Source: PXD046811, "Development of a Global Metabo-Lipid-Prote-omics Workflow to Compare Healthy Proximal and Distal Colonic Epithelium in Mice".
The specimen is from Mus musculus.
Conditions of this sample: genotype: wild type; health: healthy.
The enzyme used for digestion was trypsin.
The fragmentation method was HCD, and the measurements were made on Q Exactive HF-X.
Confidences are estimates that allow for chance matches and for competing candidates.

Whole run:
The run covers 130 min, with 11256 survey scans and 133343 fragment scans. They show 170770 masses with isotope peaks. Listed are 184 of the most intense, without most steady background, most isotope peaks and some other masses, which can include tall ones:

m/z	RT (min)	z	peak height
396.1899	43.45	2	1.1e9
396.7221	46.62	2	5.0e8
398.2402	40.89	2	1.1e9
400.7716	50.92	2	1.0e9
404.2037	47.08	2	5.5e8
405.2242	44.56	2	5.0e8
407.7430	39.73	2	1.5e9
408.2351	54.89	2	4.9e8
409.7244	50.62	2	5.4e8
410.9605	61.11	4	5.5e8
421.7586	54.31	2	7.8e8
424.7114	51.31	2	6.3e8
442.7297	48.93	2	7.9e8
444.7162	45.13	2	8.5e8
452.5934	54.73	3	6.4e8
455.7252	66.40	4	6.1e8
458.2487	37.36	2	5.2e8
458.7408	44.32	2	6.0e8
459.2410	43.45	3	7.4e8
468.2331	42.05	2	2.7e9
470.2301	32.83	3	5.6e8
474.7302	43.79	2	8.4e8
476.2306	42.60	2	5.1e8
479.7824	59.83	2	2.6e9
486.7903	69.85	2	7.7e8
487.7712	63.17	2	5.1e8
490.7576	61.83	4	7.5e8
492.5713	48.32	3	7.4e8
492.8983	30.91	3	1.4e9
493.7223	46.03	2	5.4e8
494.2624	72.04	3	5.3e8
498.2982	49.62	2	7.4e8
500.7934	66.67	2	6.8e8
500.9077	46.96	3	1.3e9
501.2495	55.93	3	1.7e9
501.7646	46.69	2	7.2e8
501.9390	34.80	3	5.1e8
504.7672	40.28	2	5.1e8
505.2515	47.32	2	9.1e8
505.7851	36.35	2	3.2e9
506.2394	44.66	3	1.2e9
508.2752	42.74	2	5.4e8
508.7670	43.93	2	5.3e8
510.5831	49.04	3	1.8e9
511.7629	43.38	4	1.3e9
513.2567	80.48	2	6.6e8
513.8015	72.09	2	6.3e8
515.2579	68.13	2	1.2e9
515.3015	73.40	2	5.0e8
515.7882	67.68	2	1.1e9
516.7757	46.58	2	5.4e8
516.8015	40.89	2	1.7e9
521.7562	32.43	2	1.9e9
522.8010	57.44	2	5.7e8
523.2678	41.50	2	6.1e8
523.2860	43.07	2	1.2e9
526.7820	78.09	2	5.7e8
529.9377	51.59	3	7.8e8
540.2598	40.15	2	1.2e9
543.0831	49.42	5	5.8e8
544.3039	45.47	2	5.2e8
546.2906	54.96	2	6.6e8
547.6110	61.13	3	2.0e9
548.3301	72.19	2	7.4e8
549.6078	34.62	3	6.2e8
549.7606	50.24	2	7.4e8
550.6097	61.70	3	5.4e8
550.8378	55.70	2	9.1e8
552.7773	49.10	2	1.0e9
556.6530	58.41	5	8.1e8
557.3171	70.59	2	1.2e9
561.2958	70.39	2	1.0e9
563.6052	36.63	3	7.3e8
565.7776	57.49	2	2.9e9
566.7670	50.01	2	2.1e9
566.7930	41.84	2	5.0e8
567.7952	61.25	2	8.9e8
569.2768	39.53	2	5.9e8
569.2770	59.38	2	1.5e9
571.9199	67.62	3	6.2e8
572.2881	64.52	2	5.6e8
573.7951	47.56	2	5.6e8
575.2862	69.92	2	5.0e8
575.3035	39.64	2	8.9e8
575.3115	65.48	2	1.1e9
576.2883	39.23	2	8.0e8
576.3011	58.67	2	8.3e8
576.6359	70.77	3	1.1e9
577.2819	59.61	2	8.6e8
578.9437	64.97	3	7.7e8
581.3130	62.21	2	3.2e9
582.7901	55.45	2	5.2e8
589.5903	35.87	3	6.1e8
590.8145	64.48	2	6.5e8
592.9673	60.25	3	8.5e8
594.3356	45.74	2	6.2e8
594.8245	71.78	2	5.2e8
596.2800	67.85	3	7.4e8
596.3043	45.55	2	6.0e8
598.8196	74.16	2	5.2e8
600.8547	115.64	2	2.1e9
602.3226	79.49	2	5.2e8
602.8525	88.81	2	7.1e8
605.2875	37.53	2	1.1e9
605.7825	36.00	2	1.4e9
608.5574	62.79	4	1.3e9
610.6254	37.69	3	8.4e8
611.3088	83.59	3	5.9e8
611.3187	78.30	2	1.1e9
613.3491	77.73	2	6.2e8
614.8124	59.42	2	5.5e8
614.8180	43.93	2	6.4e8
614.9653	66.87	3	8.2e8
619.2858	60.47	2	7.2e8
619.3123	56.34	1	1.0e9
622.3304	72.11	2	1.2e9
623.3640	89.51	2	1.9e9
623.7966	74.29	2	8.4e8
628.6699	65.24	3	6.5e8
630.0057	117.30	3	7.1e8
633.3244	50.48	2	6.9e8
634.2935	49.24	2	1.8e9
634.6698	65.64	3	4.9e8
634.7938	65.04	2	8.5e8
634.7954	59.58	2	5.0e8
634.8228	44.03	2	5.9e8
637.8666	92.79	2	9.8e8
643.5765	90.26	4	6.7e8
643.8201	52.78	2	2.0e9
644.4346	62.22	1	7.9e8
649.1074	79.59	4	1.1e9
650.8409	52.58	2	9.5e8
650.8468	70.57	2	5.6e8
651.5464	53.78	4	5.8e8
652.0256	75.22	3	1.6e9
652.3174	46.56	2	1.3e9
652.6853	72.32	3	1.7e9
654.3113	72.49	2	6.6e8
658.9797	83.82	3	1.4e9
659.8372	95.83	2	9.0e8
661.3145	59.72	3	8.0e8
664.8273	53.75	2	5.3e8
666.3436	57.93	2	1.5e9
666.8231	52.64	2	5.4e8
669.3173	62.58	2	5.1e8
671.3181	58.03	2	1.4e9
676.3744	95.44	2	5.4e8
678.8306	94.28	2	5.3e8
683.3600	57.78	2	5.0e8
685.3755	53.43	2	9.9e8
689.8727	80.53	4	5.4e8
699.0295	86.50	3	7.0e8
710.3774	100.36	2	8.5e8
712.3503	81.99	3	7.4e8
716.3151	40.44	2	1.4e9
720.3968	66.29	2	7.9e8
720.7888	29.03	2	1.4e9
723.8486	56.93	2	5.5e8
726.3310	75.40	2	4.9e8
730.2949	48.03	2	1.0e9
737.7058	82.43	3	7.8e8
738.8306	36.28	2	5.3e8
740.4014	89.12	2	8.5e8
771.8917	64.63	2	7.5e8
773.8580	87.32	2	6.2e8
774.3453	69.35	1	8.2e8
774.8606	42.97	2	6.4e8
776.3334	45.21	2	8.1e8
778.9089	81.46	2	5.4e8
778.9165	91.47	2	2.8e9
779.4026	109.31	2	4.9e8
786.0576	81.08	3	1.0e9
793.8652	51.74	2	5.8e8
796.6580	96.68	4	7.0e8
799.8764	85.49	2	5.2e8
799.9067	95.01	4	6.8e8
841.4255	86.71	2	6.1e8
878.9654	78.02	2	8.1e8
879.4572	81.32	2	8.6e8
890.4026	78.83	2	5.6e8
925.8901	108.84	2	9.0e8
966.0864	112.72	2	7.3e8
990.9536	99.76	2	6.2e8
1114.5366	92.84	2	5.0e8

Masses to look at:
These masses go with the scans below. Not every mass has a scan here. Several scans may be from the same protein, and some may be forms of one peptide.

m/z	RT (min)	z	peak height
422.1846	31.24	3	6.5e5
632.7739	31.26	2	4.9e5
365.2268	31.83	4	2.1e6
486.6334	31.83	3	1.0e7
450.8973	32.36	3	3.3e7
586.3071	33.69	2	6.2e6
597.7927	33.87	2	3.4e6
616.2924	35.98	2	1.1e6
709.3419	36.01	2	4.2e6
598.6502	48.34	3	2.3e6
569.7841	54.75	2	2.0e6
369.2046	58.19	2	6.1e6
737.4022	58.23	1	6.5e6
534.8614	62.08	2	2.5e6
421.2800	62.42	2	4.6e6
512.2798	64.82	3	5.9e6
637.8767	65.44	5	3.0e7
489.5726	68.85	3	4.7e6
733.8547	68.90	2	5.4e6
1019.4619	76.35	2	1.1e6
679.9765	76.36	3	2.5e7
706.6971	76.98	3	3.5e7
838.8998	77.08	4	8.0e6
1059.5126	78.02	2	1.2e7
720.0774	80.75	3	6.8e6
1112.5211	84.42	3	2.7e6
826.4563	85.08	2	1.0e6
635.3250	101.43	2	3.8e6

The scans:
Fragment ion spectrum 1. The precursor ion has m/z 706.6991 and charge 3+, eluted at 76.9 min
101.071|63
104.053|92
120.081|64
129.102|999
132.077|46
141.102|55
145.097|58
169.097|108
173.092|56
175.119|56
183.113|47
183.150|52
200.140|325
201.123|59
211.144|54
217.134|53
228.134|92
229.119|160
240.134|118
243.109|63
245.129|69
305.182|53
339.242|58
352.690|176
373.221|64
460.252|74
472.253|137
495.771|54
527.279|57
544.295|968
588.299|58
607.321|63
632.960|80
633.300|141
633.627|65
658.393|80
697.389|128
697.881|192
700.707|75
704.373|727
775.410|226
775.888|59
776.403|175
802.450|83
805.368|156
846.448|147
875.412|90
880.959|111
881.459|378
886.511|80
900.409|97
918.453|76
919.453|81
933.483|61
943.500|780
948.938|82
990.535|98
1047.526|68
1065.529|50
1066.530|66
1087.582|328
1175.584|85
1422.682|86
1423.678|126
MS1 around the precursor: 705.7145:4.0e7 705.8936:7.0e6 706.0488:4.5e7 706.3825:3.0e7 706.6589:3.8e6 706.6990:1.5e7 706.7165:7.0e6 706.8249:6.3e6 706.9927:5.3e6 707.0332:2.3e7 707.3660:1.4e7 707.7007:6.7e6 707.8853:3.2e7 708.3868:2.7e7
Putative IDs:
  TAKPFLGSMNQPAAPFSPTR (high, 99%)
Source protein: Synaptopodin-2 (Synpo2, E9Q1U2)
What each peak is:
| m/z | ion |
|---|---|
| 101.071 | imm(Q) |
| 104.053 | imm(M) |
| 120.081 | imm(F) |
| 145.097 | a2 |
| 173.092 | b2 |
| 175.119 | y1 |
| 240.134 | internal-PAA |
| 352.690 | y6^2 |
| 373.221 | y3 |
| 460.252 | y4 |
| 472.253 | y9^2 |
| 527.279 | y10-18^2 |
| 588.299 | b11^2 |
| 607.321 | y5 |
| 658.393 | b6 |
| 704.373 | y6 |
| 775.410 | y7 |
| 802.450 | b8 |
| 846.448 | y8 |
| 933.483 | b9 |
| 943.500 | y9 |
| 1047.526 | b10 |
| 1175.584 | b11 |

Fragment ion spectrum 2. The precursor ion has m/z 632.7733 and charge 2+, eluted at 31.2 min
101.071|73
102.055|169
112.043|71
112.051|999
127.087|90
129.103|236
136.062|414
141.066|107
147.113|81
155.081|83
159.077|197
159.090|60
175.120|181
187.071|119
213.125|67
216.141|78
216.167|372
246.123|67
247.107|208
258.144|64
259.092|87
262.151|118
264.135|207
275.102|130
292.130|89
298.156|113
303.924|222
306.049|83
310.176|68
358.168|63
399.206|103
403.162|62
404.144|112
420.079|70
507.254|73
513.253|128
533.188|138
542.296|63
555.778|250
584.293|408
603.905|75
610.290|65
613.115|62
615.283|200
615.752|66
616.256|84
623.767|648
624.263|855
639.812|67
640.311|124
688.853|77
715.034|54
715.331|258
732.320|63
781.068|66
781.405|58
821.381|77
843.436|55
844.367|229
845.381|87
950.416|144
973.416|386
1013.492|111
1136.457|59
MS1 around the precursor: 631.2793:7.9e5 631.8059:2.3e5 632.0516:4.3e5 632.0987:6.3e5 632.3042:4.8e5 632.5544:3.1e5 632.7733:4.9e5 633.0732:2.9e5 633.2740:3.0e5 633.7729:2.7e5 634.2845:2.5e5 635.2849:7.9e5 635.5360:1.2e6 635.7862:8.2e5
Putative IDs:
  QYEEMANHSR (high, 99%)
Source protein: Keratin, type II cytoskeletal 7 (Krt7, Q9DCV7) (or a close relative)
What each peak is:
| m/z | ion |
|---|---|
| 101.071 | a1 |
| 102.055 | imm(E) |
| 175.120 | y1 |
| 259.092 | internal-EE |
| 262.151 | y2 |
| 264.135 | a2 |
| 275.102 | b2-17 |
| 292.130 | b2 |
| 358.168 | y6^2 |
| 399.206 | y3 |
| 403.162 | b3-18 |
| 404.144 | b3-17 |
| 513.253 | y4 |
| 533.188 | b4-17 |
| 584.293 | y5 |
| 623.767 | parent-18^2 |
| 624.263 | parent-17^2 |
| 715.331 | y6 |
| 844.367 | y7 |
| 973.416 | y8 |
| 1136.457 | y9 |

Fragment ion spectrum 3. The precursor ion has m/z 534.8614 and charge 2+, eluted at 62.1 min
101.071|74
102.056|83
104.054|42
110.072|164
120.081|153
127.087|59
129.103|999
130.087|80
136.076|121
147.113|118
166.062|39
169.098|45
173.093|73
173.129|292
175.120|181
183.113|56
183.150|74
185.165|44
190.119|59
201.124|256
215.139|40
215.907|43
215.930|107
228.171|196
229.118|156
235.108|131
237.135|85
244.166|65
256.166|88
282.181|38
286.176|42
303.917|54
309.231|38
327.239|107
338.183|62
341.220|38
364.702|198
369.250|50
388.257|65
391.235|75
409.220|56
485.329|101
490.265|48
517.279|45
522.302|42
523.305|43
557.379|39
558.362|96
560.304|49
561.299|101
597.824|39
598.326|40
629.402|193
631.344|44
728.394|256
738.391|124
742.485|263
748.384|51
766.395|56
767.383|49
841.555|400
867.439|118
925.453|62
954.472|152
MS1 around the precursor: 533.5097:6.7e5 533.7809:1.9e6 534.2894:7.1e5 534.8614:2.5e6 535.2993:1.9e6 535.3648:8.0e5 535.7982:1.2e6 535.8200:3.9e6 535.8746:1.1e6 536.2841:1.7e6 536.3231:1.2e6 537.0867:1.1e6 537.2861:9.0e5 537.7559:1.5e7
Putative IDs:
  VKVIAGIGLAK (high, 99%)
Source protein: E3 ubiquitin-protein ligase NEDD4 (Nedd4, P46935)
What each peak is:
| m/z | ion |
|---|---|
| 129.103 | y1-18 |
| 130.087 | y1-17 |
| 147.113 | y1 |
| 201.124 | y2-17 |
| 228.171 | b2 |
| 309.231 | b3-18 |
| 327.239 | b3 |
| 341.220 | internal-VIAG |
| 388.257 | y4 |
| 485.329 | y10^2 |
| 558.362 | y6 |
| 629.402 | y7 |
| 742.485 | y8 |
| 841.555 | y9 |

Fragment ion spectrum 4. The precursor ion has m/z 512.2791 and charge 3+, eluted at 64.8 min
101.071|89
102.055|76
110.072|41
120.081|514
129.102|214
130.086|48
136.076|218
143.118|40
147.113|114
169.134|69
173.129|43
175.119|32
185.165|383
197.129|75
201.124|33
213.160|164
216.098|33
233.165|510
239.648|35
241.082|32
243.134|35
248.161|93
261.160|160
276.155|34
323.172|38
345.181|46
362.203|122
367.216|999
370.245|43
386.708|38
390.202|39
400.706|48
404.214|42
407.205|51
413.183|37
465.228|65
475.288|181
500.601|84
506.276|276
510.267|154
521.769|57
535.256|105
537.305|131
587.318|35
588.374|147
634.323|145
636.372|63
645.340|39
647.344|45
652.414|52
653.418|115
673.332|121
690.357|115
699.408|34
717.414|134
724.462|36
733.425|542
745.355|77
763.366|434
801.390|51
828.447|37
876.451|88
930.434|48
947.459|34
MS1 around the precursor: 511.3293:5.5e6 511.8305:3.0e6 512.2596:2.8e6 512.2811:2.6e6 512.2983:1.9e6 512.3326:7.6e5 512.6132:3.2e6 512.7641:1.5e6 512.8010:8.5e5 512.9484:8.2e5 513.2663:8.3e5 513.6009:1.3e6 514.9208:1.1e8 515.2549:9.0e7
Putative IDs:
  QLREYQELLNTK (high, 99%)
Source protein: Keratin, type II cytoskeletal 7 (Krt7, Q9DCV7) (or a close relative)
What each peak is:
| m/z | ion |
|---|---|
| 101.071 | a1 |
| 102.055 | imm(E) |
| 129.102 | y1-18 |
| 130.086 | y1-17 |
| 136.076 | imm(Y) |
| 147.113 | y1 |
| 248.161 | y2 |
| 345.181 | y3-17 |
| 362.203 | y3 |
| 400.706 | b6-18^2 |
| 465.228 | b7-18^2 |
| 475.288 | y4 |
| 506.276 | parent-18^3 |
| 510.267 | b4-17 |
| 521.769 | b8-18^2 |
| 587.318 | b9^2 |
| 588.374 | y5 |
| 647.344 | y10^2 |
| 673.332 | b5-17 |
| 690.357 | b5 |
| 699.408 | y6-18 |
| 717.414 | y6 |
| 801.390 | b6-17 |
| 828.447 | y7-17 |
| 930.434 | b7-17 |
| 947.459 | b7 |
Likely interfering peptide: FLEVMQEK [z=2] - b2 261.160, y2 276.155, b3 390.202, y3 404.214, y4 535.256, y5 634.323, y6 763.366, y7 876.451

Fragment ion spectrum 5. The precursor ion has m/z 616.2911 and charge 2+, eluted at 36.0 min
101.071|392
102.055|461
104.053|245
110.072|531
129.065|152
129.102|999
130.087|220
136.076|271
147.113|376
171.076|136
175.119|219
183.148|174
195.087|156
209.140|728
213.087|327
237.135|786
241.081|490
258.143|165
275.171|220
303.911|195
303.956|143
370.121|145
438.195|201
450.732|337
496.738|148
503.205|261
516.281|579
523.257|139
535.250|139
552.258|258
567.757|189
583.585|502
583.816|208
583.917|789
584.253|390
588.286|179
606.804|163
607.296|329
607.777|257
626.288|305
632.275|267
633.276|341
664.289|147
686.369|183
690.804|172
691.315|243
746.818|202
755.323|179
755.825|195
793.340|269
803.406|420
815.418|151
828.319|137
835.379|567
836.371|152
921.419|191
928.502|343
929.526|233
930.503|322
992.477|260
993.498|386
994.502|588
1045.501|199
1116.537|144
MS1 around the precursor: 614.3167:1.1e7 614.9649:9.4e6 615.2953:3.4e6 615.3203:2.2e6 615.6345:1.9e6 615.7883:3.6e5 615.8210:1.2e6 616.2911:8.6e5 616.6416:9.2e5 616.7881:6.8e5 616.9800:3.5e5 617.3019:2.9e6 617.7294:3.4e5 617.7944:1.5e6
Putative IDs:
  PGSQEDWKER (very low, 25%)
  DALTM(ox)SHNAQK (very low, 15%)
Source protein: Synaptopodin-2 (Synpo2, E9Q1U2), if the peptide is right
What each peak is (first sequence):
| m/z | ion |
|---|---|
| 101.071 | imm(Q) |
| 102.055 | imm(E) |
| 175.119 | y1 |
| 567.757 | y9^2 |
| 607.777 | parent-17^2 |

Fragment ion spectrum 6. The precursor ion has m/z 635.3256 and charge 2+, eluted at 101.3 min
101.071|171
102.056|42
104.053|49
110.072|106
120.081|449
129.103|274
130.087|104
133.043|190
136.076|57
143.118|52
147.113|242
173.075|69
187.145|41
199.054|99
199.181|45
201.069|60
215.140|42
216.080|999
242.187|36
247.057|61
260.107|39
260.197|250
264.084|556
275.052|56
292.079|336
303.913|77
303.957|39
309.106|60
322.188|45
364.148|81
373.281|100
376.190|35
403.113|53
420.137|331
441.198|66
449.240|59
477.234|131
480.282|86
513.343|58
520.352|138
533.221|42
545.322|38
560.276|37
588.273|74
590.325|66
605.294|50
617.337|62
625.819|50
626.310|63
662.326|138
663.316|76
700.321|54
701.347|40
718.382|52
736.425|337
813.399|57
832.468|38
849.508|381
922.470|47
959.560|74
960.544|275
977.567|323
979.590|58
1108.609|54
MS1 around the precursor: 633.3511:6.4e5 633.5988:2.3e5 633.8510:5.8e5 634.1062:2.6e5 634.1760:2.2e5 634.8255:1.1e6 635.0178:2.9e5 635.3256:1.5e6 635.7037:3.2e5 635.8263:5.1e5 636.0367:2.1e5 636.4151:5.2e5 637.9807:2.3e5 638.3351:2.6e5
Putative IDs: not identified

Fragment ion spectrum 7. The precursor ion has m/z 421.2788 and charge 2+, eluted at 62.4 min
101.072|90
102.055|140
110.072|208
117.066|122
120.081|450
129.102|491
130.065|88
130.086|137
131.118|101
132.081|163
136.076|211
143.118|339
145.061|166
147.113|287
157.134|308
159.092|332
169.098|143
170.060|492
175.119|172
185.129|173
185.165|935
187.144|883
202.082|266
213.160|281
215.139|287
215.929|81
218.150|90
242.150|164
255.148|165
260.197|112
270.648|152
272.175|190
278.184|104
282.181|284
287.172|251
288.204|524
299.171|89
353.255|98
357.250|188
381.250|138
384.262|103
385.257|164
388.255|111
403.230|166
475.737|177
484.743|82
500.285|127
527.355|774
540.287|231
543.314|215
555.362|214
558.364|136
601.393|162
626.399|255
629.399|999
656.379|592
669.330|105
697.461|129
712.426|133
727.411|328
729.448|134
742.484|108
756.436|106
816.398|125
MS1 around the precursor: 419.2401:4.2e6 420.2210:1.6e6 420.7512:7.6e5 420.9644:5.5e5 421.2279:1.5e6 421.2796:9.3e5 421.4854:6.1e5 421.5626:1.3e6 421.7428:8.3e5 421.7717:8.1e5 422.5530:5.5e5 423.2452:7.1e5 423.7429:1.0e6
Compared with scan 3, the neutral mass is about 227.17 Da lighter. Recurring here: that scan's y1, y4, y6, y7 and y8.
Putative IDs:
  VIAGIGLAK (high, 99%)
Source protein: E3 ubiquitin-protein ligase NEDD4 (Nedd4, P46935)
What each peak is:
| m/z | ion |
|---|---|
| 129.102 | y1-18 |
| 130.086 | y1-17 |
| 147.113 | y1 |
| 185.165 | a2 |
| 213.160 | b2 |
| 218.150 | y2 |
| 388.255 | y4 |
| 558.364 | y6 |
| 629.399 | y7 |
| 742.484 | y8 |

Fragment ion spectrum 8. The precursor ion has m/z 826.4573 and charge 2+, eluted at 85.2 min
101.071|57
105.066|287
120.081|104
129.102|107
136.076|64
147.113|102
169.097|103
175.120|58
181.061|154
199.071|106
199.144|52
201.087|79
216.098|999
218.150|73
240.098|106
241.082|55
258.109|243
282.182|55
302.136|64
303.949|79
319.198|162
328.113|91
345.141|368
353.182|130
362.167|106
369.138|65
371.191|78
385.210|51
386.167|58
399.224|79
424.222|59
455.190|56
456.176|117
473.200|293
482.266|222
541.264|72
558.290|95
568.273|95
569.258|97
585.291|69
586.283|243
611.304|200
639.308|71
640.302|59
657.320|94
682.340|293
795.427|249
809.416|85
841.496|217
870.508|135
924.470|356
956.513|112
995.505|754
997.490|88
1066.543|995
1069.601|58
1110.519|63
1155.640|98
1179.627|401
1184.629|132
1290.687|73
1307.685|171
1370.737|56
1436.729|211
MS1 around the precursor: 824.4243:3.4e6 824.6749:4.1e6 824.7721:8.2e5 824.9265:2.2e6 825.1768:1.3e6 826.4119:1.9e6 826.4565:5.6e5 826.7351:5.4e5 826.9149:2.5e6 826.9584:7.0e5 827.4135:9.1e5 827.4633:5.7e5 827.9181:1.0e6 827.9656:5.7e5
Putative IDs:
  APLSVDIDPTIQQVR (fairly high, 85%)
Source protein: Keratin, type II cytoskeletal 7 (Krt7, Q9DCV7) (or a close relative)
What each peak is:
| m/z | ion |
|---|---|
| 101.071 | imm(Q) |
| 169.097 | b2 |
| 175.120 | y1 |
| 282.182 | b3 |
| 841.496 | y7 |
| 956.513 | y8 |
| 1069.601 | y9 |
| 1184.629 | y10 |
| 1370.737 | y12 |

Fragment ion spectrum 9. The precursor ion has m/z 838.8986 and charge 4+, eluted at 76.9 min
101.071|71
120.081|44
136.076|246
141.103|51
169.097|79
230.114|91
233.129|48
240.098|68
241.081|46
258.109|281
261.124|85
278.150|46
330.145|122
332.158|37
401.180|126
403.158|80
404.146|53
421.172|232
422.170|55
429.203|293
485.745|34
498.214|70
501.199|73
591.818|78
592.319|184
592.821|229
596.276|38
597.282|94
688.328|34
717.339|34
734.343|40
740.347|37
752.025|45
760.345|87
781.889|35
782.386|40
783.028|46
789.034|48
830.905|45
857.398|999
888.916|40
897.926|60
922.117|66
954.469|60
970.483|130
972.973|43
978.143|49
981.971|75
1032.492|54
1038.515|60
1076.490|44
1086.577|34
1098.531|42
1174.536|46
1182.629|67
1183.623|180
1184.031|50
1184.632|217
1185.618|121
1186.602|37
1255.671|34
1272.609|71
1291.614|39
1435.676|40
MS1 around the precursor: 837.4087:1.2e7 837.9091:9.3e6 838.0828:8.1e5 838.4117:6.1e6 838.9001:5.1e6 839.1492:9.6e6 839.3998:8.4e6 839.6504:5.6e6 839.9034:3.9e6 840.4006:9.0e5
Putative IDs:
  QEYPAPSPVNSHVSSHSLYSSQLPYVC(cam)YR (fairly high, 90%)
Source protein: Synaptopodin-2 (Synpo2, E9Q1U2)
What each peak is:
| m/z | ion |
|---|---|
| 101.071 | a1 |
| 136.076 | imm(Y) |
| 141.103 | internal-PA-28 |
| 169.097 | internal-PA |
| 230.114 | a2 |
| 233.129 | internal-YP-28 |
| 240.098 | b2-18 |
| 241.081 | b2-17 |
| 258.109 | b2 |
| 261.124 | internal-YP |
| 332.158 | internal-YPA |
| 403.158 | b3-18 |
| 404.146 | b3-17 |
| 421.172 | b3 |
| 429.203 | y6^2 |
| 485.745 | y7^2 |
| 498.214 | y3 |
| 501.199 | b4-17 |
| 597.282 | y4 |
| 760.345 | y5 |
| 857.398 | y6 |
| 922.117 | y24^3 |
| 970.483 | y7 |
| 978.143 | y26^3 |
| 1032.492 | y27^3 |
| 1272.609 | y10 |
| 1435.676 | y11 |

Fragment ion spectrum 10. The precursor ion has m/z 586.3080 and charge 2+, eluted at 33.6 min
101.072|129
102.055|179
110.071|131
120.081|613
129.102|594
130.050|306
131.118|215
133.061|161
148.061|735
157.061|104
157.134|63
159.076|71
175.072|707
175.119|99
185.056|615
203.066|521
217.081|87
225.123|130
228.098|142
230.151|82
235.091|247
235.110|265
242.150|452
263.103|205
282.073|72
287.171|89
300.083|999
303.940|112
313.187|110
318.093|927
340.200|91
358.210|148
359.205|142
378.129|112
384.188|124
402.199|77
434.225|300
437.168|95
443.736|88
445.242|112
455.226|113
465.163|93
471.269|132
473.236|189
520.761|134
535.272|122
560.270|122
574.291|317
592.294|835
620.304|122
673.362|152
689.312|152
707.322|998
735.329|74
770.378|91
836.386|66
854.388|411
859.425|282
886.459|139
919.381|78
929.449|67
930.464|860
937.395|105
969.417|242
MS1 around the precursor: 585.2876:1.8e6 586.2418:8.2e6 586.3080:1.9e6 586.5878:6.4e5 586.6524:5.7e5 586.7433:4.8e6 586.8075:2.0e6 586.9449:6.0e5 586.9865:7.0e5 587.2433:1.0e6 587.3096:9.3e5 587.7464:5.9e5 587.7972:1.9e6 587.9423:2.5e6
Putative IDs:
  IQAGEVSQPSR (high, 99%)
Source protein: Partner of Y14 and mago (Pym1, Q8CHP5)
What each peak is:
| m/z | ion |
|---|---|
| 101.072 | imm(Q) |
| 102.055 | imm(E) |
| 175.119 | y1 |
| 225.123 | b2-17 |
| 242.150 | b2 |
| 313.187 | b3 |
| 359.205 | y3 |
| 520.761 | y10-18^2 |
| 574.291 | y5 |
| 673.362 | y6 |
| 859.425 | y8 |
| 930.464 | y9 |

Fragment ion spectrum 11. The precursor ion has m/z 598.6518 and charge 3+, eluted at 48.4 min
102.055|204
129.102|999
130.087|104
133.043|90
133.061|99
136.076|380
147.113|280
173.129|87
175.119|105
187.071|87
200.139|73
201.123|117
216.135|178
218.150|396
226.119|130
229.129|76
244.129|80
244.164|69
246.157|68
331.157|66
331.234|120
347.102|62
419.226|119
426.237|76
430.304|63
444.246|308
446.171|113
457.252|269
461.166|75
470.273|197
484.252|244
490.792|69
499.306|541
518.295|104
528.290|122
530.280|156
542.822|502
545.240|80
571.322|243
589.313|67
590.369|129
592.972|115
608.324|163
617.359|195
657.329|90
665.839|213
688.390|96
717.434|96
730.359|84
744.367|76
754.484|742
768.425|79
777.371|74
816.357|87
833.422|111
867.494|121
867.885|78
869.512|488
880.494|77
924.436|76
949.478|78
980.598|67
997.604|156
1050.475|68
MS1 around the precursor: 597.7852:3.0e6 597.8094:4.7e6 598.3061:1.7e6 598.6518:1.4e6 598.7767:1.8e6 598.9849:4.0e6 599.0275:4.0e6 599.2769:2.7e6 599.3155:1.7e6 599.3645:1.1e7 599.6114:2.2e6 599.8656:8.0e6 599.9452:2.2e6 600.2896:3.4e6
Putative IDs:
  KDVDAAYTNKVELEAK (fairly high, 90%)
Source protein: Keratin, type II cytoskeletal 7 (Krt7, Q9DCV7) (or a close relative)
What each peak is:
| m/z | ion |
|---|---|
| 102.055 | imm(E) |
| 129.102 | y1-18 |
| 130.087 | y1-17 |
| 136.076 | imm(Y) |
| 147.113 | y1 |
| 200.139 | y2-18 |
| 201.123 | y2-17 |
| 216.135 | a2 |
| 218.150 | y2 |
| 226.119 | b2-18 |
| 244.129 | b2 |
| 457.252 | y8-17^2 |
| 589.313 | y5 |
| 592.972 | parent-17^3 |
| 688.390 | y6 |
| 833.422 | y15^2 |
Likely interfering peptide: LSKDPNIVIAK [z=2] - y3 331.234, y4 430.304, b4 444.246, y7 754.484, b7 768.425, b8 867.494, y8 869.512, y9 997.604

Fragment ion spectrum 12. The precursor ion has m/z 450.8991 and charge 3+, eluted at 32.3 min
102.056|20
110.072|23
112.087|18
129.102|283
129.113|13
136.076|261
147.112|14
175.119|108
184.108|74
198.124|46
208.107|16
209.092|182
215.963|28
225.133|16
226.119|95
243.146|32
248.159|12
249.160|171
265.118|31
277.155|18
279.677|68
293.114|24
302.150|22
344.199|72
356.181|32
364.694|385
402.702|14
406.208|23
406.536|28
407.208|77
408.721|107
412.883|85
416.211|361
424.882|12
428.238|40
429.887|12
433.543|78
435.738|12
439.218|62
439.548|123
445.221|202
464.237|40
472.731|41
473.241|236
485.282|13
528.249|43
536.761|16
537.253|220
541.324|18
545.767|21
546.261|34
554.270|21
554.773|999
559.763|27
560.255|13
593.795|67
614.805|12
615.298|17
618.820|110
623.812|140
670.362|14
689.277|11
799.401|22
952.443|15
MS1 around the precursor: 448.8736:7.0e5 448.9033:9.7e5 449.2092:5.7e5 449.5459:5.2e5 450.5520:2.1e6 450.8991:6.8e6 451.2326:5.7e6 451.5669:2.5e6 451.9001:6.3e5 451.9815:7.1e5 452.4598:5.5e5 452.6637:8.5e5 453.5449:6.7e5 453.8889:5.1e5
Putative IDs:
  NKYEEEINRR (high, 99%)
Source protein: Keratin, type II cytoskeletal 7 (Krt7, Q9DCV7) (or a close relative)
What each peak is:
| m/z | ion |
|---|---|
| 102.056 | imm(E) |
| 112.087 | imm(R-17) |
| 129.113 | imm(R) |
| 136.076 | imm(Y) |
| 175.119 | y1 |
| 225.133 | b2-18 |
| 226.119 | b2-17 |
| 243.146 | b2 |
| 265.118 | internal-YE-28 |
| 279.677 | y4^2 |
| 293.114 | internal-YE |
| 344.199 | y5^2 |
| 406.208 | b3 |
| 408.721 | y6^2 |
| 412.883 | y9^3 |
| 428.238 | y3-17 |
| 445.221 | parent-17^3 |
| 464.237 | y7-18^2 |
| 473.241 | y7^2 |
| 541.324 | y4-17 |
| 545.767 | y8-18^2 |
| 546.261 | y8-17^2 |
| 554.773 | y8^2 |
| 618.820 | y9^2 |
| 670.362 | y5-17 |
| 799.401 | y6-17 |

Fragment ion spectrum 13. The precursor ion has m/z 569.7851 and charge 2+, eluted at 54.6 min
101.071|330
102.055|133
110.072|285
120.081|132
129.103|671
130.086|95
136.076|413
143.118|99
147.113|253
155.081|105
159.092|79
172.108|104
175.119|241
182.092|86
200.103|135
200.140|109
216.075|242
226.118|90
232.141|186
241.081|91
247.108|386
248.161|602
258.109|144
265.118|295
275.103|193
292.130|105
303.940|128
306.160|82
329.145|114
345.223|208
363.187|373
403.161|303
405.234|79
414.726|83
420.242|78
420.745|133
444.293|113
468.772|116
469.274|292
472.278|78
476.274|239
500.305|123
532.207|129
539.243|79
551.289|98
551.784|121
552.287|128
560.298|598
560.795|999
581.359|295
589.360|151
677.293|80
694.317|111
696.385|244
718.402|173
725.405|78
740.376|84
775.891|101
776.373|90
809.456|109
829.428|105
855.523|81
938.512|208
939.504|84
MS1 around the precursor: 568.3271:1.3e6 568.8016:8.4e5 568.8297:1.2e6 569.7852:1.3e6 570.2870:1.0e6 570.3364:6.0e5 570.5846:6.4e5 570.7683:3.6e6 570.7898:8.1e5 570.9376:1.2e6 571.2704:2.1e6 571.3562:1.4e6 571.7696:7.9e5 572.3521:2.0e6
Putative IDs:
  EYQELLN(deam)TK (high, 99%)
Source protein: Keratin, type II cytoskeletal 7 (Krt7, Q9DCV7) (or a close relative)
What each peak is:
| m/z | ion |
|---|---|
| 101.071 | imm(Q) |
| 102.055 | a1 |
| 129.103 | y1-18 |
| 130.086 | y1-17 |
| 136.076 | imm(Y) |
| 147.113 | y1 |
| 248.161 | y2 |
| 265.118 | a2 |
| 275.103 | b2-18 |
| 363.187 | y3 |
| 403.161 | b3-18 |
| 414.726 | y7-18^2 |
| 476.274 | y4 |
| 532.207 | b4-18 |
| 589.360 | y5 |
| 718.402 | y6 |
| 776.373 | b6 |
| 829.428 | y7-17 |

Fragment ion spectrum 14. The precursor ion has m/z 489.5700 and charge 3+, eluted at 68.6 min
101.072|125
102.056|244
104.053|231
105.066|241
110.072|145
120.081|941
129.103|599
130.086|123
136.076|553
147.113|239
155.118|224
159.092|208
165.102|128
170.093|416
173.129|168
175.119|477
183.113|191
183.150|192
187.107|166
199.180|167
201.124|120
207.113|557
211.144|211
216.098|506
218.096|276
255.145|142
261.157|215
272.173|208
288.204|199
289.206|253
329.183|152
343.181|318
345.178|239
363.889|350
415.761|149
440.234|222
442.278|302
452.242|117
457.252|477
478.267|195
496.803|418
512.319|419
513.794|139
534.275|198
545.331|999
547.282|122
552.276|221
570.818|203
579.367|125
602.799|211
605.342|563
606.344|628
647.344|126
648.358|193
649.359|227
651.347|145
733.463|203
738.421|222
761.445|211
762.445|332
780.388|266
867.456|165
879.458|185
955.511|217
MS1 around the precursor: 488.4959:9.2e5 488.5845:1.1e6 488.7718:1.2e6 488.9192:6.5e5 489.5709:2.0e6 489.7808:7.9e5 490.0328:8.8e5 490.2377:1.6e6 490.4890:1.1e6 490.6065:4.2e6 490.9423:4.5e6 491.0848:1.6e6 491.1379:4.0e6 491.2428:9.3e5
Putative IDs:
  NMQDVVEDFKNK (high, 99%)
Source protein: Keratin, type II cytoskeletal 7 (Krt7, Q9DCV7) (or a close relative)
What each peak is:
| m/z | ion |
|---|---|
| 101.072 | imm(Q) |
| 102.056 | imm(E) |
| 104.053 | imm(M) |
| 120.081 | imm(F) |
| 129.103 | y1-18 |
| 130.086 | y1-17 |
| 147.113 | y1 |
| 218.096 | a2 |
| 261.157 | y2 |
| 440.234 | y7^2 |
| 547.282 | y9^2 |
| 602.799 | y10-17^2 |
| 651.347 | y5 |
| 780.388 | y6 |
| 879.458 | y7 |

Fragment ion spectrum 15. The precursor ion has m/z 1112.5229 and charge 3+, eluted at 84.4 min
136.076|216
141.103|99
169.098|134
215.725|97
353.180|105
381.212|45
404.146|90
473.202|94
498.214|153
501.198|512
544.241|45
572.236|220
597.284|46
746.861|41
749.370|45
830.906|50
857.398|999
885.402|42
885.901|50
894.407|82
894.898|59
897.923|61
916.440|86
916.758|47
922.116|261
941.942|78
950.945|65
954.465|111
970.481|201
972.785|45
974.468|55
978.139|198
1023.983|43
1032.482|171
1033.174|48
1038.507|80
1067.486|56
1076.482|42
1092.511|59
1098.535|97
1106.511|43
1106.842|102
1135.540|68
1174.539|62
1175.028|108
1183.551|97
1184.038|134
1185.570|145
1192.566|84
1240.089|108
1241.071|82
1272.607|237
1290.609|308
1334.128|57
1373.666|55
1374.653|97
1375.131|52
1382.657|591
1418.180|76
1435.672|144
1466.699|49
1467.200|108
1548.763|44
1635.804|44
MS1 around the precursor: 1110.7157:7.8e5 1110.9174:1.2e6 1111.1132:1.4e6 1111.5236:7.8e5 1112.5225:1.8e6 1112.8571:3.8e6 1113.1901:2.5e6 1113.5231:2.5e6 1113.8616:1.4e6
Relative to scan 9, this peptide measures about 17.02 Da lighter. Shared peaks include that scan's y3, y4, y6, y7, y10, y11 and y26^3. Moved by the same mass: scan 9's b3 to 404.146.
Putative IDs:
  (pyro)-QEYPAPSPVNSHVSSHSLYSSQLPYVC(cam)YR (high, 99%)
Source protein: Synaptopodin-2 (Synpo2, E9Q1U2)
What each peak is:
| m/z | ion |
|---|---|
| 136.076 | imm(Y) |
| 141.103 | internal-PA-28 |
| 169.098 | internal-PA |
| 353.180 | internal-PAPS |
| 381.212 | internal-PSPV |
| 404.146 | b3 |
| 473.202 | a4 |
| 498.214 | y3 |
| 501.198 | b4 |
| 544.241 | a5 |
| 572.236 | b5 |
| 597.284 | y4 |
| 857.398 | y6 |
| 885.402 | b17-18^2 |
| 885.901 | b17-17^2 |
| 894.407 | b17^2 |
| 941.942 | b18-18^2 |
| 950.945 | b18^2 |
| 970.481 | y7 |
| 978.139 | y26^3 |
| 1023.983 | b19-17^2 |
| 1032.482 | b19^2 |
| 1067.486 | b20-17^2 |
| 1098.535 | y8 |
| 1106.511 | parent-18^3 |
| 1106.842 | parent-17^3 |
| 1135.540 | y19^2 |
| 1174.539 | b22-18^2 |
| 1175.028 | b22-17^2 |
| 1183.551 | b22^2 |
| 1184.038 | y20-17^2 |
| 1185.570 | y9 |
| 1192.566 | y20^2 |
| 1240.089 | b23^2 |
| 1272.607 | y10 |
| 1290.609 | y22^2 |
| 1334.128 | y23^2 |
| 1373.666 | y24-18^2 |
| 1382.657 | y24^2 |
| 1418.180 | y25^2 |
| 1435.672 | y11 |
| 1466.699 | y26^2 |
| 1467.200 | y26^2 13C |
| 1548.763 | y12 |
| 1635.804 | y13 |

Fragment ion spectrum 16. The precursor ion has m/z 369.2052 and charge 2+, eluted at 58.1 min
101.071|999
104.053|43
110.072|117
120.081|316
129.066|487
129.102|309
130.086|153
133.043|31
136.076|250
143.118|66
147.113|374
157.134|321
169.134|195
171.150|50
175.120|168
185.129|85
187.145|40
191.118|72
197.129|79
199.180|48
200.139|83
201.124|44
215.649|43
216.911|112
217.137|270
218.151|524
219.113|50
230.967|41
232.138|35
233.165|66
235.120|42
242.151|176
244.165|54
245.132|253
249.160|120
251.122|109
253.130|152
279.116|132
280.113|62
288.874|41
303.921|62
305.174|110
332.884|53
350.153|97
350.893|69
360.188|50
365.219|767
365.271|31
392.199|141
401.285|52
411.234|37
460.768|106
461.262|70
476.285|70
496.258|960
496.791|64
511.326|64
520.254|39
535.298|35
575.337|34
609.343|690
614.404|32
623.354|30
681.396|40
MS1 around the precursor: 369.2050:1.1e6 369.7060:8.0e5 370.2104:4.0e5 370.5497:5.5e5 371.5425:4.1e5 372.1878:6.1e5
Putative IDs:
  GALMFAK (high, 99%)
Source protein: Synaptopodin-2 (Synpo2, E9Q1U2)
What each peak is:
| m/z | ion |
|---|---|
| 101.071 | a2 |
| 104.053 | imm(M) |
| 120.081 | imm(F) |
| 129.066 | b2 |
| 129.102 | y1-18 |
| 130.086 | y1-17 |
| 147.113 | y1 |
| 157.134 | internal-AL-28 |
| 185.129 | internal-AL |
| 191.118 | internal-FA-28 |
| 200.139 | y2-18 |
| 201.124 | y2-17 |
| 217.137 | internal-LM-28 |
| 218.151 | y2 |
| 219.113 | internal-FA |
| 242.151 | b3 |
| 245.132 | internal-LM |
| 251.122 | internal-MF-28 |
| 279.116 | internal-MF |
| 305.174 | y5^2 |
| 350.153 | internal-MFA |
| 365.219 | y3 |
| 392.199 | internal-LMF |
| 496.258 | y4 |
| 520.254 | b5 |
| 609.343 | y5 |

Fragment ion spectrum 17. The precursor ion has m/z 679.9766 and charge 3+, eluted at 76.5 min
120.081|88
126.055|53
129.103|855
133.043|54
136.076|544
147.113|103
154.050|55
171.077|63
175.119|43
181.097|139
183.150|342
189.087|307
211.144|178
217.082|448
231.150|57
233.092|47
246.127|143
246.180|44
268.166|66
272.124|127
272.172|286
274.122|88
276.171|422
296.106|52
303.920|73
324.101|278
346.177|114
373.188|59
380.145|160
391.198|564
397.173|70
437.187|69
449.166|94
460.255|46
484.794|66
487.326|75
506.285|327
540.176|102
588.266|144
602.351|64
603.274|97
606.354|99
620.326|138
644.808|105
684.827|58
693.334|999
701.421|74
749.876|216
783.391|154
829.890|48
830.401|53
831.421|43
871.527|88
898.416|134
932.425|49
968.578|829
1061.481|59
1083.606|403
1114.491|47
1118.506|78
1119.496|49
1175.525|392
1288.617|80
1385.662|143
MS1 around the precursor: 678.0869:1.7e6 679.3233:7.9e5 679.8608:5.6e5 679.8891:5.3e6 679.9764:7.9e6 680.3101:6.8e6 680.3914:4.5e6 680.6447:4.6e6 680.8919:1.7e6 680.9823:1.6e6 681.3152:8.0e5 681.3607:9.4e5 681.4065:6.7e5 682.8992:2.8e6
Putative IDs:
  SEYC(cam)LPLGGYDYNPHPR (high, 99%)
Source protein: Synaptopodin-2 (Synpo2, E9Q1U2)
What each peak is:
| m/z | ion |
|---|---|
| 133.043 | imm(C(cam)) |
| 136.076 | imm(Y) |
| 175.119 | y1 |
| 183.150 | internal-LP-28 |
| 189.087 | a2 |
| 211.144 | internal-LP |
| 217.082 | b2 |
| 246.127 | internal-C(cam)L-28 |
| 268.166 | internal-PLG |
| 272.172 | y2 |
| 274.122 | internal-C(cam)L |
| 296.106 | internal-YC(cam)-28 |
| 324.101 | internal-YC(cam) |
| 380.145 | b3 |
| 391.198 | internal-LGGY |
| 437.187 | internal-YC(cam)L |
| 506.285 | y4 |
| 540.176 | b4 |
| 588.266 | y10^2 |
| 603.274 | internal-PLGGYD |
| 620.326 | y5 |
| 644.808 | y11^2 |
| 684.827 | y12-17^2 |
| 693.334 | y12^2 |
| 749.876 | y13^2 |
| 783.391 | y6 |
| 829.890 | y14^2 |
| 898.416 | y7 |
| 1061.481 | y8 |
| 1118.506 | y9 |
| 1175.525 | y10 |
| 1288.617 | y11 |
| 1385.662 | y12 |

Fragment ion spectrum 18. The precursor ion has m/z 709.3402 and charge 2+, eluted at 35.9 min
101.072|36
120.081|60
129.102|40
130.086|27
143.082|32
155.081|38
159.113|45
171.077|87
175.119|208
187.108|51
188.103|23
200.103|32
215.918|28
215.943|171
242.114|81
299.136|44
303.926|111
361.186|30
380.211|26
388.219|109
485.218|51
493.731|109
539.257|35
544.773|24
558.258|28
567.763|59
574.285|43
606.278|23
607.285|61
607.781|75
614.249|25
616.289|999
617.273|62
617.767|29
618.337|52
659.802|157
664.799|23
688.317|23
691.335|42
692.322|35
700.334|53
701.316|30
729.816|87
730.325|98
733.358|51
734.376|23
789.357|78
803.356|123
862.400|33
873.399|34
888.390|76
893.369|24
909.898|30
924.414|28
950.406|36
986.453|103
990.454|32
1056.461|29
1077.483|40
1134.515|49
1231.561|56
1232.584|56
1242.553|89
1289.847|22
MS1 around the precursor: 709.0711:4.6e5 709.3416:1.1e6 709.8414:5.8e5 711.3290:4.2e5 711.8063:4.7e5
Putative IDs:
  VSPGSQEDWKER (high, 99%)
Source protein: Synaptopodin-2 (Synpo2, E9Q1U2)
What each peak is:
| m/z | ion |
|---|---|
| 101.072 | imm(Q) |
| 155.081 | internal-PG |
| 159.113 | a2 |
| 175.119 | y1 |
| 187.108 | b2 |
| 242.114 | internal-SPG |
| 539.257 | y8^2 |
| 567.763 | y9^2 |
| 607.285 | y10-18^2 |
| 607.781 | y10-17^2 |
| 616.289 | y10^2 |
| 618.337 | y4 |
| 659.802 | y11^2 |
| 700.334 | parent-18^2 |
| 733.358 | y5 |
| 862.400 | y6 |
| 990.454 | y7 |
| 1077.483 | y8 |
| 1134.515 | y9 |
| 1231.561 | y10 |

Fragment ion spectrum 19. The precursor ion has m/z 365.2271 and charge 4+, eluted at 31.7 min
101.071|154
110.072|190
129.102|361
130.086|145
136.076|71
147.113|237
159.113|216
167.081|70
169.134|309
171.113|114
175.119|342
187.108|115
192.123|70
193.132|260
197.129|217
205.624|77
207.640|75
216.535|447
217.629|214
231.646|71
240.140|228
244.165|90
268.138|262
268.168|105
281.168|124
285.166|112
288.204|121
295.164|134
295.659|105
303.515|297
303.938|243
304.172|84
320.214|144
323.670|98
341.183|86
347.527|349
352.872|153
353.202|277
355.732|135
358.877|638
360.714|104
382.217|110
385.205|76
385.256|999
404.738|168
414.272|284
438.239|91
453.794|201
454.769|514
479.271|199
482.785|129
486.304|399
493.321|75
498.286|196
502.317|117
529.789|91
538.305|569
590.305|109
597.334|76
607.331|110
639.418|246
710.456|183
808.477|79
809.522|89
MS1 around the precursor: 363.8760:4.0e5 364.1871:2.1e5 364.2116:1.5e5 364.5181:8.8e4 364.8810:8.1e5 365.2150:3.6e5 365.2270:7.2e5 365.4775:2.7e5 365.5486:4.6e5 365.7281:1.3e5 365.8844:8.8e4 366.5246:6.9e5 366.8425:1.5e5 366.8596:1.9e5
Putative IDs:
  QKTPPPVAPKPAVK (high, 99%)
Source protein: Synaptopodin-2 (Synpo2, E9Q1U2)
What each peak is:
| m/z | ion |
|---|---|
| 101.071 | a1 |
| 129.102 | y1-18 |
| 130.086 | y1-17 |
| 147.113 | y1 |
| 159.113 | y3^2 |
| 207.640 | y4^2 |
| 320.214 | y6^2 |
| 341.183 | b3-17 |
| 355.732 | y7^2 |
| 414.272 | y4 |
| 438.239 | b4-17 |
| 453.794 | y9^2 |
| 502.317 | y10^2 |
| 639.418 | y6 |
| 710.456 | y7 |
| 809.522 | y8 |
Likely interfering peptide: QRPPQTPLR [z=3] - y1 175.119, b2 285.166, y2 288.204, b3 382.217, y3 385.256, b4 479.271, y4 486.304, b5 607.331

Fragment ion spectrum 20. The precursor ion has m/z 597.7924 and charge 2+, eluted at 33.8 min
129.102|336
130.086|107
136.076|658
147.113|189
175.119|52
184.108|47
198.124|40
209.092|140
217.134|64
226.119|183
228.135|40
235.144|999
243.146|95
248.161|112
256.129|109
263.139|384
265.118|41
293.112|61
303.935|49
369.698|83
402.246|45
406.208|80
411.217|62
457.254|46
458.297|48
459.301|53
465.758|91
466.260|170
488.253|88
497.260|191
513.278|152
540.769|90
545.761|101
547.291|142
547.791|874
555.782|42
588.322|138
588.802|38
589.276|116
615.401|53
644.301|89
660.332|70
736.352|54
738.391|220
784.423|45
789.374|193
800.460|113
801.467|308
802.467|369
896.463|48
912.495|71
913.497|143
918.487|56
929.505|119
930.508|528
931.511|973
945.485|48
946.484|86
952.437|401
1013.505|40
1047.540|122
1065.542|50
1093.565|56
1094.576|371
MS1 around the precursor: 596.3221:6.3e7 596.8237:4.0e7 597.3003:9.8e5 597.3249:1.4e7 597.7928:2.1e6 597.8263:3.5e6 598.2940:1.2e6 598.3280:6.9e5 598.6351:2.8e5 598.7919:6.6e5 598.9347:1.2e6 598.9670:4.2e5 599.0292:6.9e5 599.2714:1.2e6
Compared with scan 12, this peptide measures about 156.11 Da lighter. Shared peaks include that scan's b2, b3 and y1. Moved by the same mass, divided by the ion's charge: scan 12's y9^2 to 540.769 (y8^2 here).
Putative IDs:
  NKYEEEINR (high, 99%)
Source protein: Keratin, type II cytoskeletal 7 (Krt7, Q9DCV7) (or a close relative)
What each peak is:
| m/z | ion |
|---|---|
| 136.076 | imm(Y) |
| 175.119 | y1 |
| 226.119 | b2-17 |
| 243.146 | b2 |
| 402.246 | y3 |
| 406.208 | b3 |
| 513.278 | y4-18 |
| 540.769 | y8^2 |
| 589.276 | parent-17^2 |
| 660.332 | y5 |
| 789.374 | y6 |
| 952.437 | y7 |

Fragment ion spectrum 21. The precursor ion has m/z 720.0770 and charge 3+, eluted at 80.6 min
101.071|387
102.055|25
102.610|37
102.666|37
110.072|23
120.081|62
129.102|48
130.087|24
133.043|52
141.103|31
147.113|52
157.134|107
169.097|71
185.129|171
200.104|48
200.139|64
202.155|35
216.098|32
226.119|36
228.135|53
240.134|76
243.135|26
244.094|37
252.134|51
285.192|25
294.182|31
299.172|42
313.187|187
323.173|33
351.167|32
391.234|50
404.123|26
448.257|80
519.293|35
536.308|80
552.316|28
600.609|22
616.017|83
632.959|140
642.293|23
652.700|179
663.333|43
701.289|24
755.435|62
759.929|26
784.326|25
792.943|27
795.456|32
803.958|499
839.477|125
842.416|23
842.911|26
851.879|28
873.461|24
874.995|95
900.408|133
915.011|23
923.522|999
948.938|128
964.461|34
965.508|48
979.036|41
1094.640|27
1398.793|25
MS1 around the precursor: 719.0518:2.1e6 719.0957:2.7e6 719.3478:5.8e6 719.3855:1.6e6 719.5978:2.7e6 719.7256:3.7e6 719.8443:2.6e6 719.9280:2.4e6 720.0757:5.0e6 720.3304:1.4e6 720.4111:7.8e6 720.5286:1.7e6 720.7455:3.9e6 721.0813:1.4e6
Putative IDs:
  IAQPAAPPARPASALNLAGPFK (high, 99%)
Source protein: Synaptopodin-2 (Synpo2, E9Q1U2)
What each peak is:
| m/z | ion |
|---|---|
| 101.071 | imm(Q) |
| 120.081 | imm(F) |
| 129.102 | y1-18 |
| 130.087 | y1-17 |
| 141.103 | internal-PA-28 |
| 147.113 | y1 |
| 157.134 | a2 |
| 169.097 | internal-PA |
| 185.129 | b2 |
| 200.104 | internal-AQ |
| 200.139 | internal-LN-28 |
| 226.119 | internal-QP |
| 228.135 | internal-LN |
| 240.134 | internal-PAA |
| 285.192 | a3 |
| 294.182 | y2 |
| 299.172 | internal-ALN |
| 313.187 | b3 |
| 391.234 | y3 |
| 448.257 | y4 |
| 519.293 | y5 |
| 552.316 | b6 |
| 616.017 | y19^3 |
| 755.435 | y15^2 |
| 803.958 | y16^2 |
| 839.477 | y17^2 |
| 874.995 | y18^2 |
| 915.011 | y19-17^2 |
| 923.522 | y19^2 |
| 979.036 | y20-17^2 |

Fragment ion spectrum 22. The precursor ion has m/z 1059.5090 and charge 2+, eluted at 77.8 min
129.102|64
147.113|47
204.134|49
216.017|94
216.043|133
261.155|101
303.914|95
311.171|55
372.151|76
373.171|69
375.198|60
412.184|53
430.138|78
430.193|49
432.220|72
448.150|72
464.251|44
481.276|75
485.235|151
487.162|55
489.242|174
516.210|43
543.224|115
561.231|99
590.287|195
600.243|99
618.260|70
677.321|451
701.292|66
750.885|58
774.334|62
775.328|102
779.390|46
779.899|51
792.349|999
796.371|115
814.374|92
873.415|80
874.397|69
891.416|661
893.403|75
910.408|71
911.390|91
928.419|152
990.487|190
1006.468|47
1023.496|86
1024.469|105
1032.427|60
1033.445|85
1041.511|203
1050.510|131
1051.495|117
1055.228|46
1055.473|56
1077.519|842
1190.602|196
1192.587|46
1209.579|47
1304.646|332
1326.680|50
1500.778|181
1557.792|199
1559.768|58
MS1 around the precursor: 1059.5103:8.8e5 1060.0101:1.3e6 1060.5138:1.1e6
Putative IDs:
  LSGDGMGPVNISVVN(deam)STGGNGGK (high, 99%)
Source protein: Keratin, type II cytoskeletal 7 (Krt7, Q9DCV7) (or a close relative)
What each peak is:
| m/z | ion |
|---|---|
| 129.102 | y1-18 |
| 147.113 | y1 |
| 204.134 | y2 |
| 261.155 | y3 |
| 311.171 | internal-PVN |
| 373.171 | b4 |
| 375.198 | y4 |
| 412.184 | b5-18 |
| 430.193 | b5 |
| 432.220 | y5 |
| 489.242 | y6 |
| 543.224 | b6-18 |
| 561.231 | b6 |
| 590.287 | y7 |
| 600.243 | b7-18 |
| 618.260 | b7 |
| 677.321 | y8 |
| 750.885 | y16^2 |
| 774.334 | y9-18 |
| 775.328 | y9-17 |
| 779.390 | y17^2 |
| 779.899 | y17^2 13C |
| 792.349 | y9 |
| 796.371 | b9-18 |
| 814.374 | b9 |
| 874.397 | y10-17 |
| 891.416 | y10 |
| 910.408 | b10-18 |
| 911.390 | b10-17 |
| 928.419 | b10 |
| 990.487 | y11 |
| 1023.496 | b11-18 |
| 1024.469 | b11-17 |
| 1041.511 | b11 |
| 1050.510 | parent-18^2 |
| 1077.519 | y12 |
| 1190.602 | y13 |
| 1304.646 | y14 |
| 1326.680 | b14 |
| 1500.778 | y16 |
| 1557.792 | y17 |

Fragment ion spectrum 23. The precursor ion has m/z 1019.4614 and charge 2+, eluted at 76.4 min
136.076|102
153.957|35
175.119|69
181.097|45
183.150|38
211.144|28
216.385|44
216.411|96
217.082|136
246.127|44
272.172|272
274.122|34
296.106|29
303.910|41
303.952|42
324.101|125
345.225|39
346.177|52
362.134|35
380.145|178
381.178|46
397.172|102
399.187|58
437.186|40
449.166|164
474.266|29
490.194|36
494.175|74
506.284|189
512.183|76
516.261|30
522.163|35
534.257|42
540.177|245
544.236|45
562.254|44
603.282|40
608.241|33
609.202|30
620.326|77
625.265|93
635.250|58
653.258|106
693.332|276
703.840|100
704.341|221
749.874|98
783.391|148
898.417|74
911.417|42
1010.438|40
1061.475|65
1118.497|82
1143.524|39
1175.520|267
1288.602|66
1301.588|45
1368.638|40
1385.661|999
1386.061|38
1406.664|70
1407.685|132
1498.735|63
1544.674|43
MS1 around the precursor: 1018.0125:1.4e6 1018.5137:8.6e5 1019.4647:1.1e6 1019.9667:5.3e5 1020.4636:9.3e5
The same neutral mass as scan 17, in a different charge state and at about the same time. Shared peaks include scan 17's y7, y8, y9, y10, y11, y12, y12^2 and y13^2.
Putative IDs:
  SEYC(cam)LPLGGYDYNPHPR (high, 99%)
Source protein: Synaptopodin-2 (Synpo2, E9Q1U2)
What each peak is:
| m/z | ion |
|---|---|
| 136.076 | imm(Y) |
| 175.119 | y1 |
| 183.150 | internal-LP-28 |
| 211.144 | internal-LP |
| 217.082 | b2 |
| 246.127 | internal-C(cam)L-28 |
| 272.172 | y2 |
| 274.122 | internal-C(cam)L |
| 296.106 | internal-YC(cam)-28 |
| 324.101 | internal-YC(cam) |
| 362.134 | b3-18 |
| 380.145 | b3 |
| 437.186 | internal-YC(cam)L |
| 490.194 | internal-DYNP |
| 506.284 | y4 |
| 512.183 | a4 |
| 522.163 | b4-18 |
| 540.177 | b4 |
| 620.326 | y5 |
| 625.265 | a5 |
| 635.250 | b5-18 |
| 653.258 | b5 |
| 693.332 | y12^2 |
| 749.874 | y13^2 |
| 783.391 | y6 |
| 898.417 | y7 |
| 911.417 | y15^2 |
| 1061.475 | y8 |
| 1118.497 | y9 |
| 1175.520 | y10 |
| 1288.602 | y11 |
| 1368.638 | y12-17 |
| 1385.661 | y12 |
| 1498.735 | y13 |

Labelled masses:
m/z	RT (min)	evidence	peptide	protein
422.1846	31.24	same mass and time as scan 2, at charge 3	QYEEMANHSR	Krt7 (or a close relative)
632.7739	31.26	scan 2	QYEEMANHSR	Krt7 (or a close relative)
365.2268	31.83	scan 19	QKTPPPVAPKPAVK	Synpo2
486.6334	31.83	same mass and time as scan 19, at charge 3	QKTPPPVAPKPAVK	Synpo2
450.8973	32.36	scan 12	NKYEEEINRR	Krt7 (or a close relative)
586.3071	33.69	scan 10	IQAGEVSQPSR	Pym1
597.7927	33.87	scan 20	NKYEEEINR	Krt7 (or a close relative)
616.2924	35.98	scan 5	PGSQEDWKER (only a guess)	Synpo2, if the peptide is right
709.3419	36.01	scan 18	VSPGSQEDWKER	Synpo2
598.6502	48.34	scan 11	KDVDAAYTNKVELEAK	Krt7 (or a close relative)
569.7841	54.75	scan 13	EYQELLN(deam)TK	Krt7 (or a close relative)
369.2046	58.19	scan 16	GALMFAK	Synpo2
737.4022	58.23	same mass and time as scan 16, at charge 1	GALMFAK	Synpo2
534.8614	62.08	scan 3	VKVIAGIGLAK	Nedd4
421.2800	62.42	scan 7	VIAGIGLAK	Nedd4
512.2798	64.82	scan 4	QLREYQELLNTK	Krt7 (or a close relative)
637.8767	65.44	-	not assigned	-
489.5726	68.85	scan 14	NMQDVVEDFKNK	Krt7 (or a close relative)
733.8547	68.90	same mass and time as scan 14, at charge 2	NMQDVVEDFKNK	Krt7 (or a close relative)
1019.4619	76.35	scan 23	SEYC(cam)LPLGGYDYNPHPR	Synpo2
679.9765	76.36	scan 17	SEYC(cam)LPLGGYDYNPHPR	Synpo2
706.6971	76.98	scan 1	TAKPFLGSMNQPAAPFSPTR	Synpo2
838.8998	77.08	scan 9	QEYPAPSPVNSHVSSHSLYSSQLPYVC(cam)YR	Synpo2
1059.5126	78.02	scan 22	LSGDGMGPVNISVVN(deam)STGGNGGK	Krt7 (or a close relative)
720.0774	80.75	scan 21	IAQPAAPPARPASALNLAGPFK	Synpo2
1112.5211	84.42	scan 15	(pyro)-QEYPAPSPVNSHVSSHSLYSSQLPYVC(cam)YR	Synpo2
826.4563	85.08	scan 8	APLSVDIDPTIQQVR	Krt7 (or a close relative)
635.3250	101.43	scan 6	not assigned	-

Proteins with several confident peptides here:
- Scans 1, 9, 15, 16, 17, 18, 19, 21 and 23: 7 peptides of Synaptopodin-2 (Synpo2, E9Q1U2). These scans cover residues 484-490, 580-599, 742-755, 801-822, 1162-1173, 1191-1219 and 1235-1251 of its 1257 residues. Scan 5 may belong here too.
- Scans 2, 4, 8, 11, 12, 13, 14, 20 and 22: 9 peptides of Keratin, type II cytoskeletal 7 (Krt7, Q9DCV7). These scans cover residues 68-82, 162-181, 193-208, 261-270, 365-376 and 397-419 of its 457 residues.
- Scans 3 and 7: 2 peptides of E3 ubiquitin-protein ligase NEDD4 (Nedd4, P46935). These scans cover residues 82-92 of its 887 residues.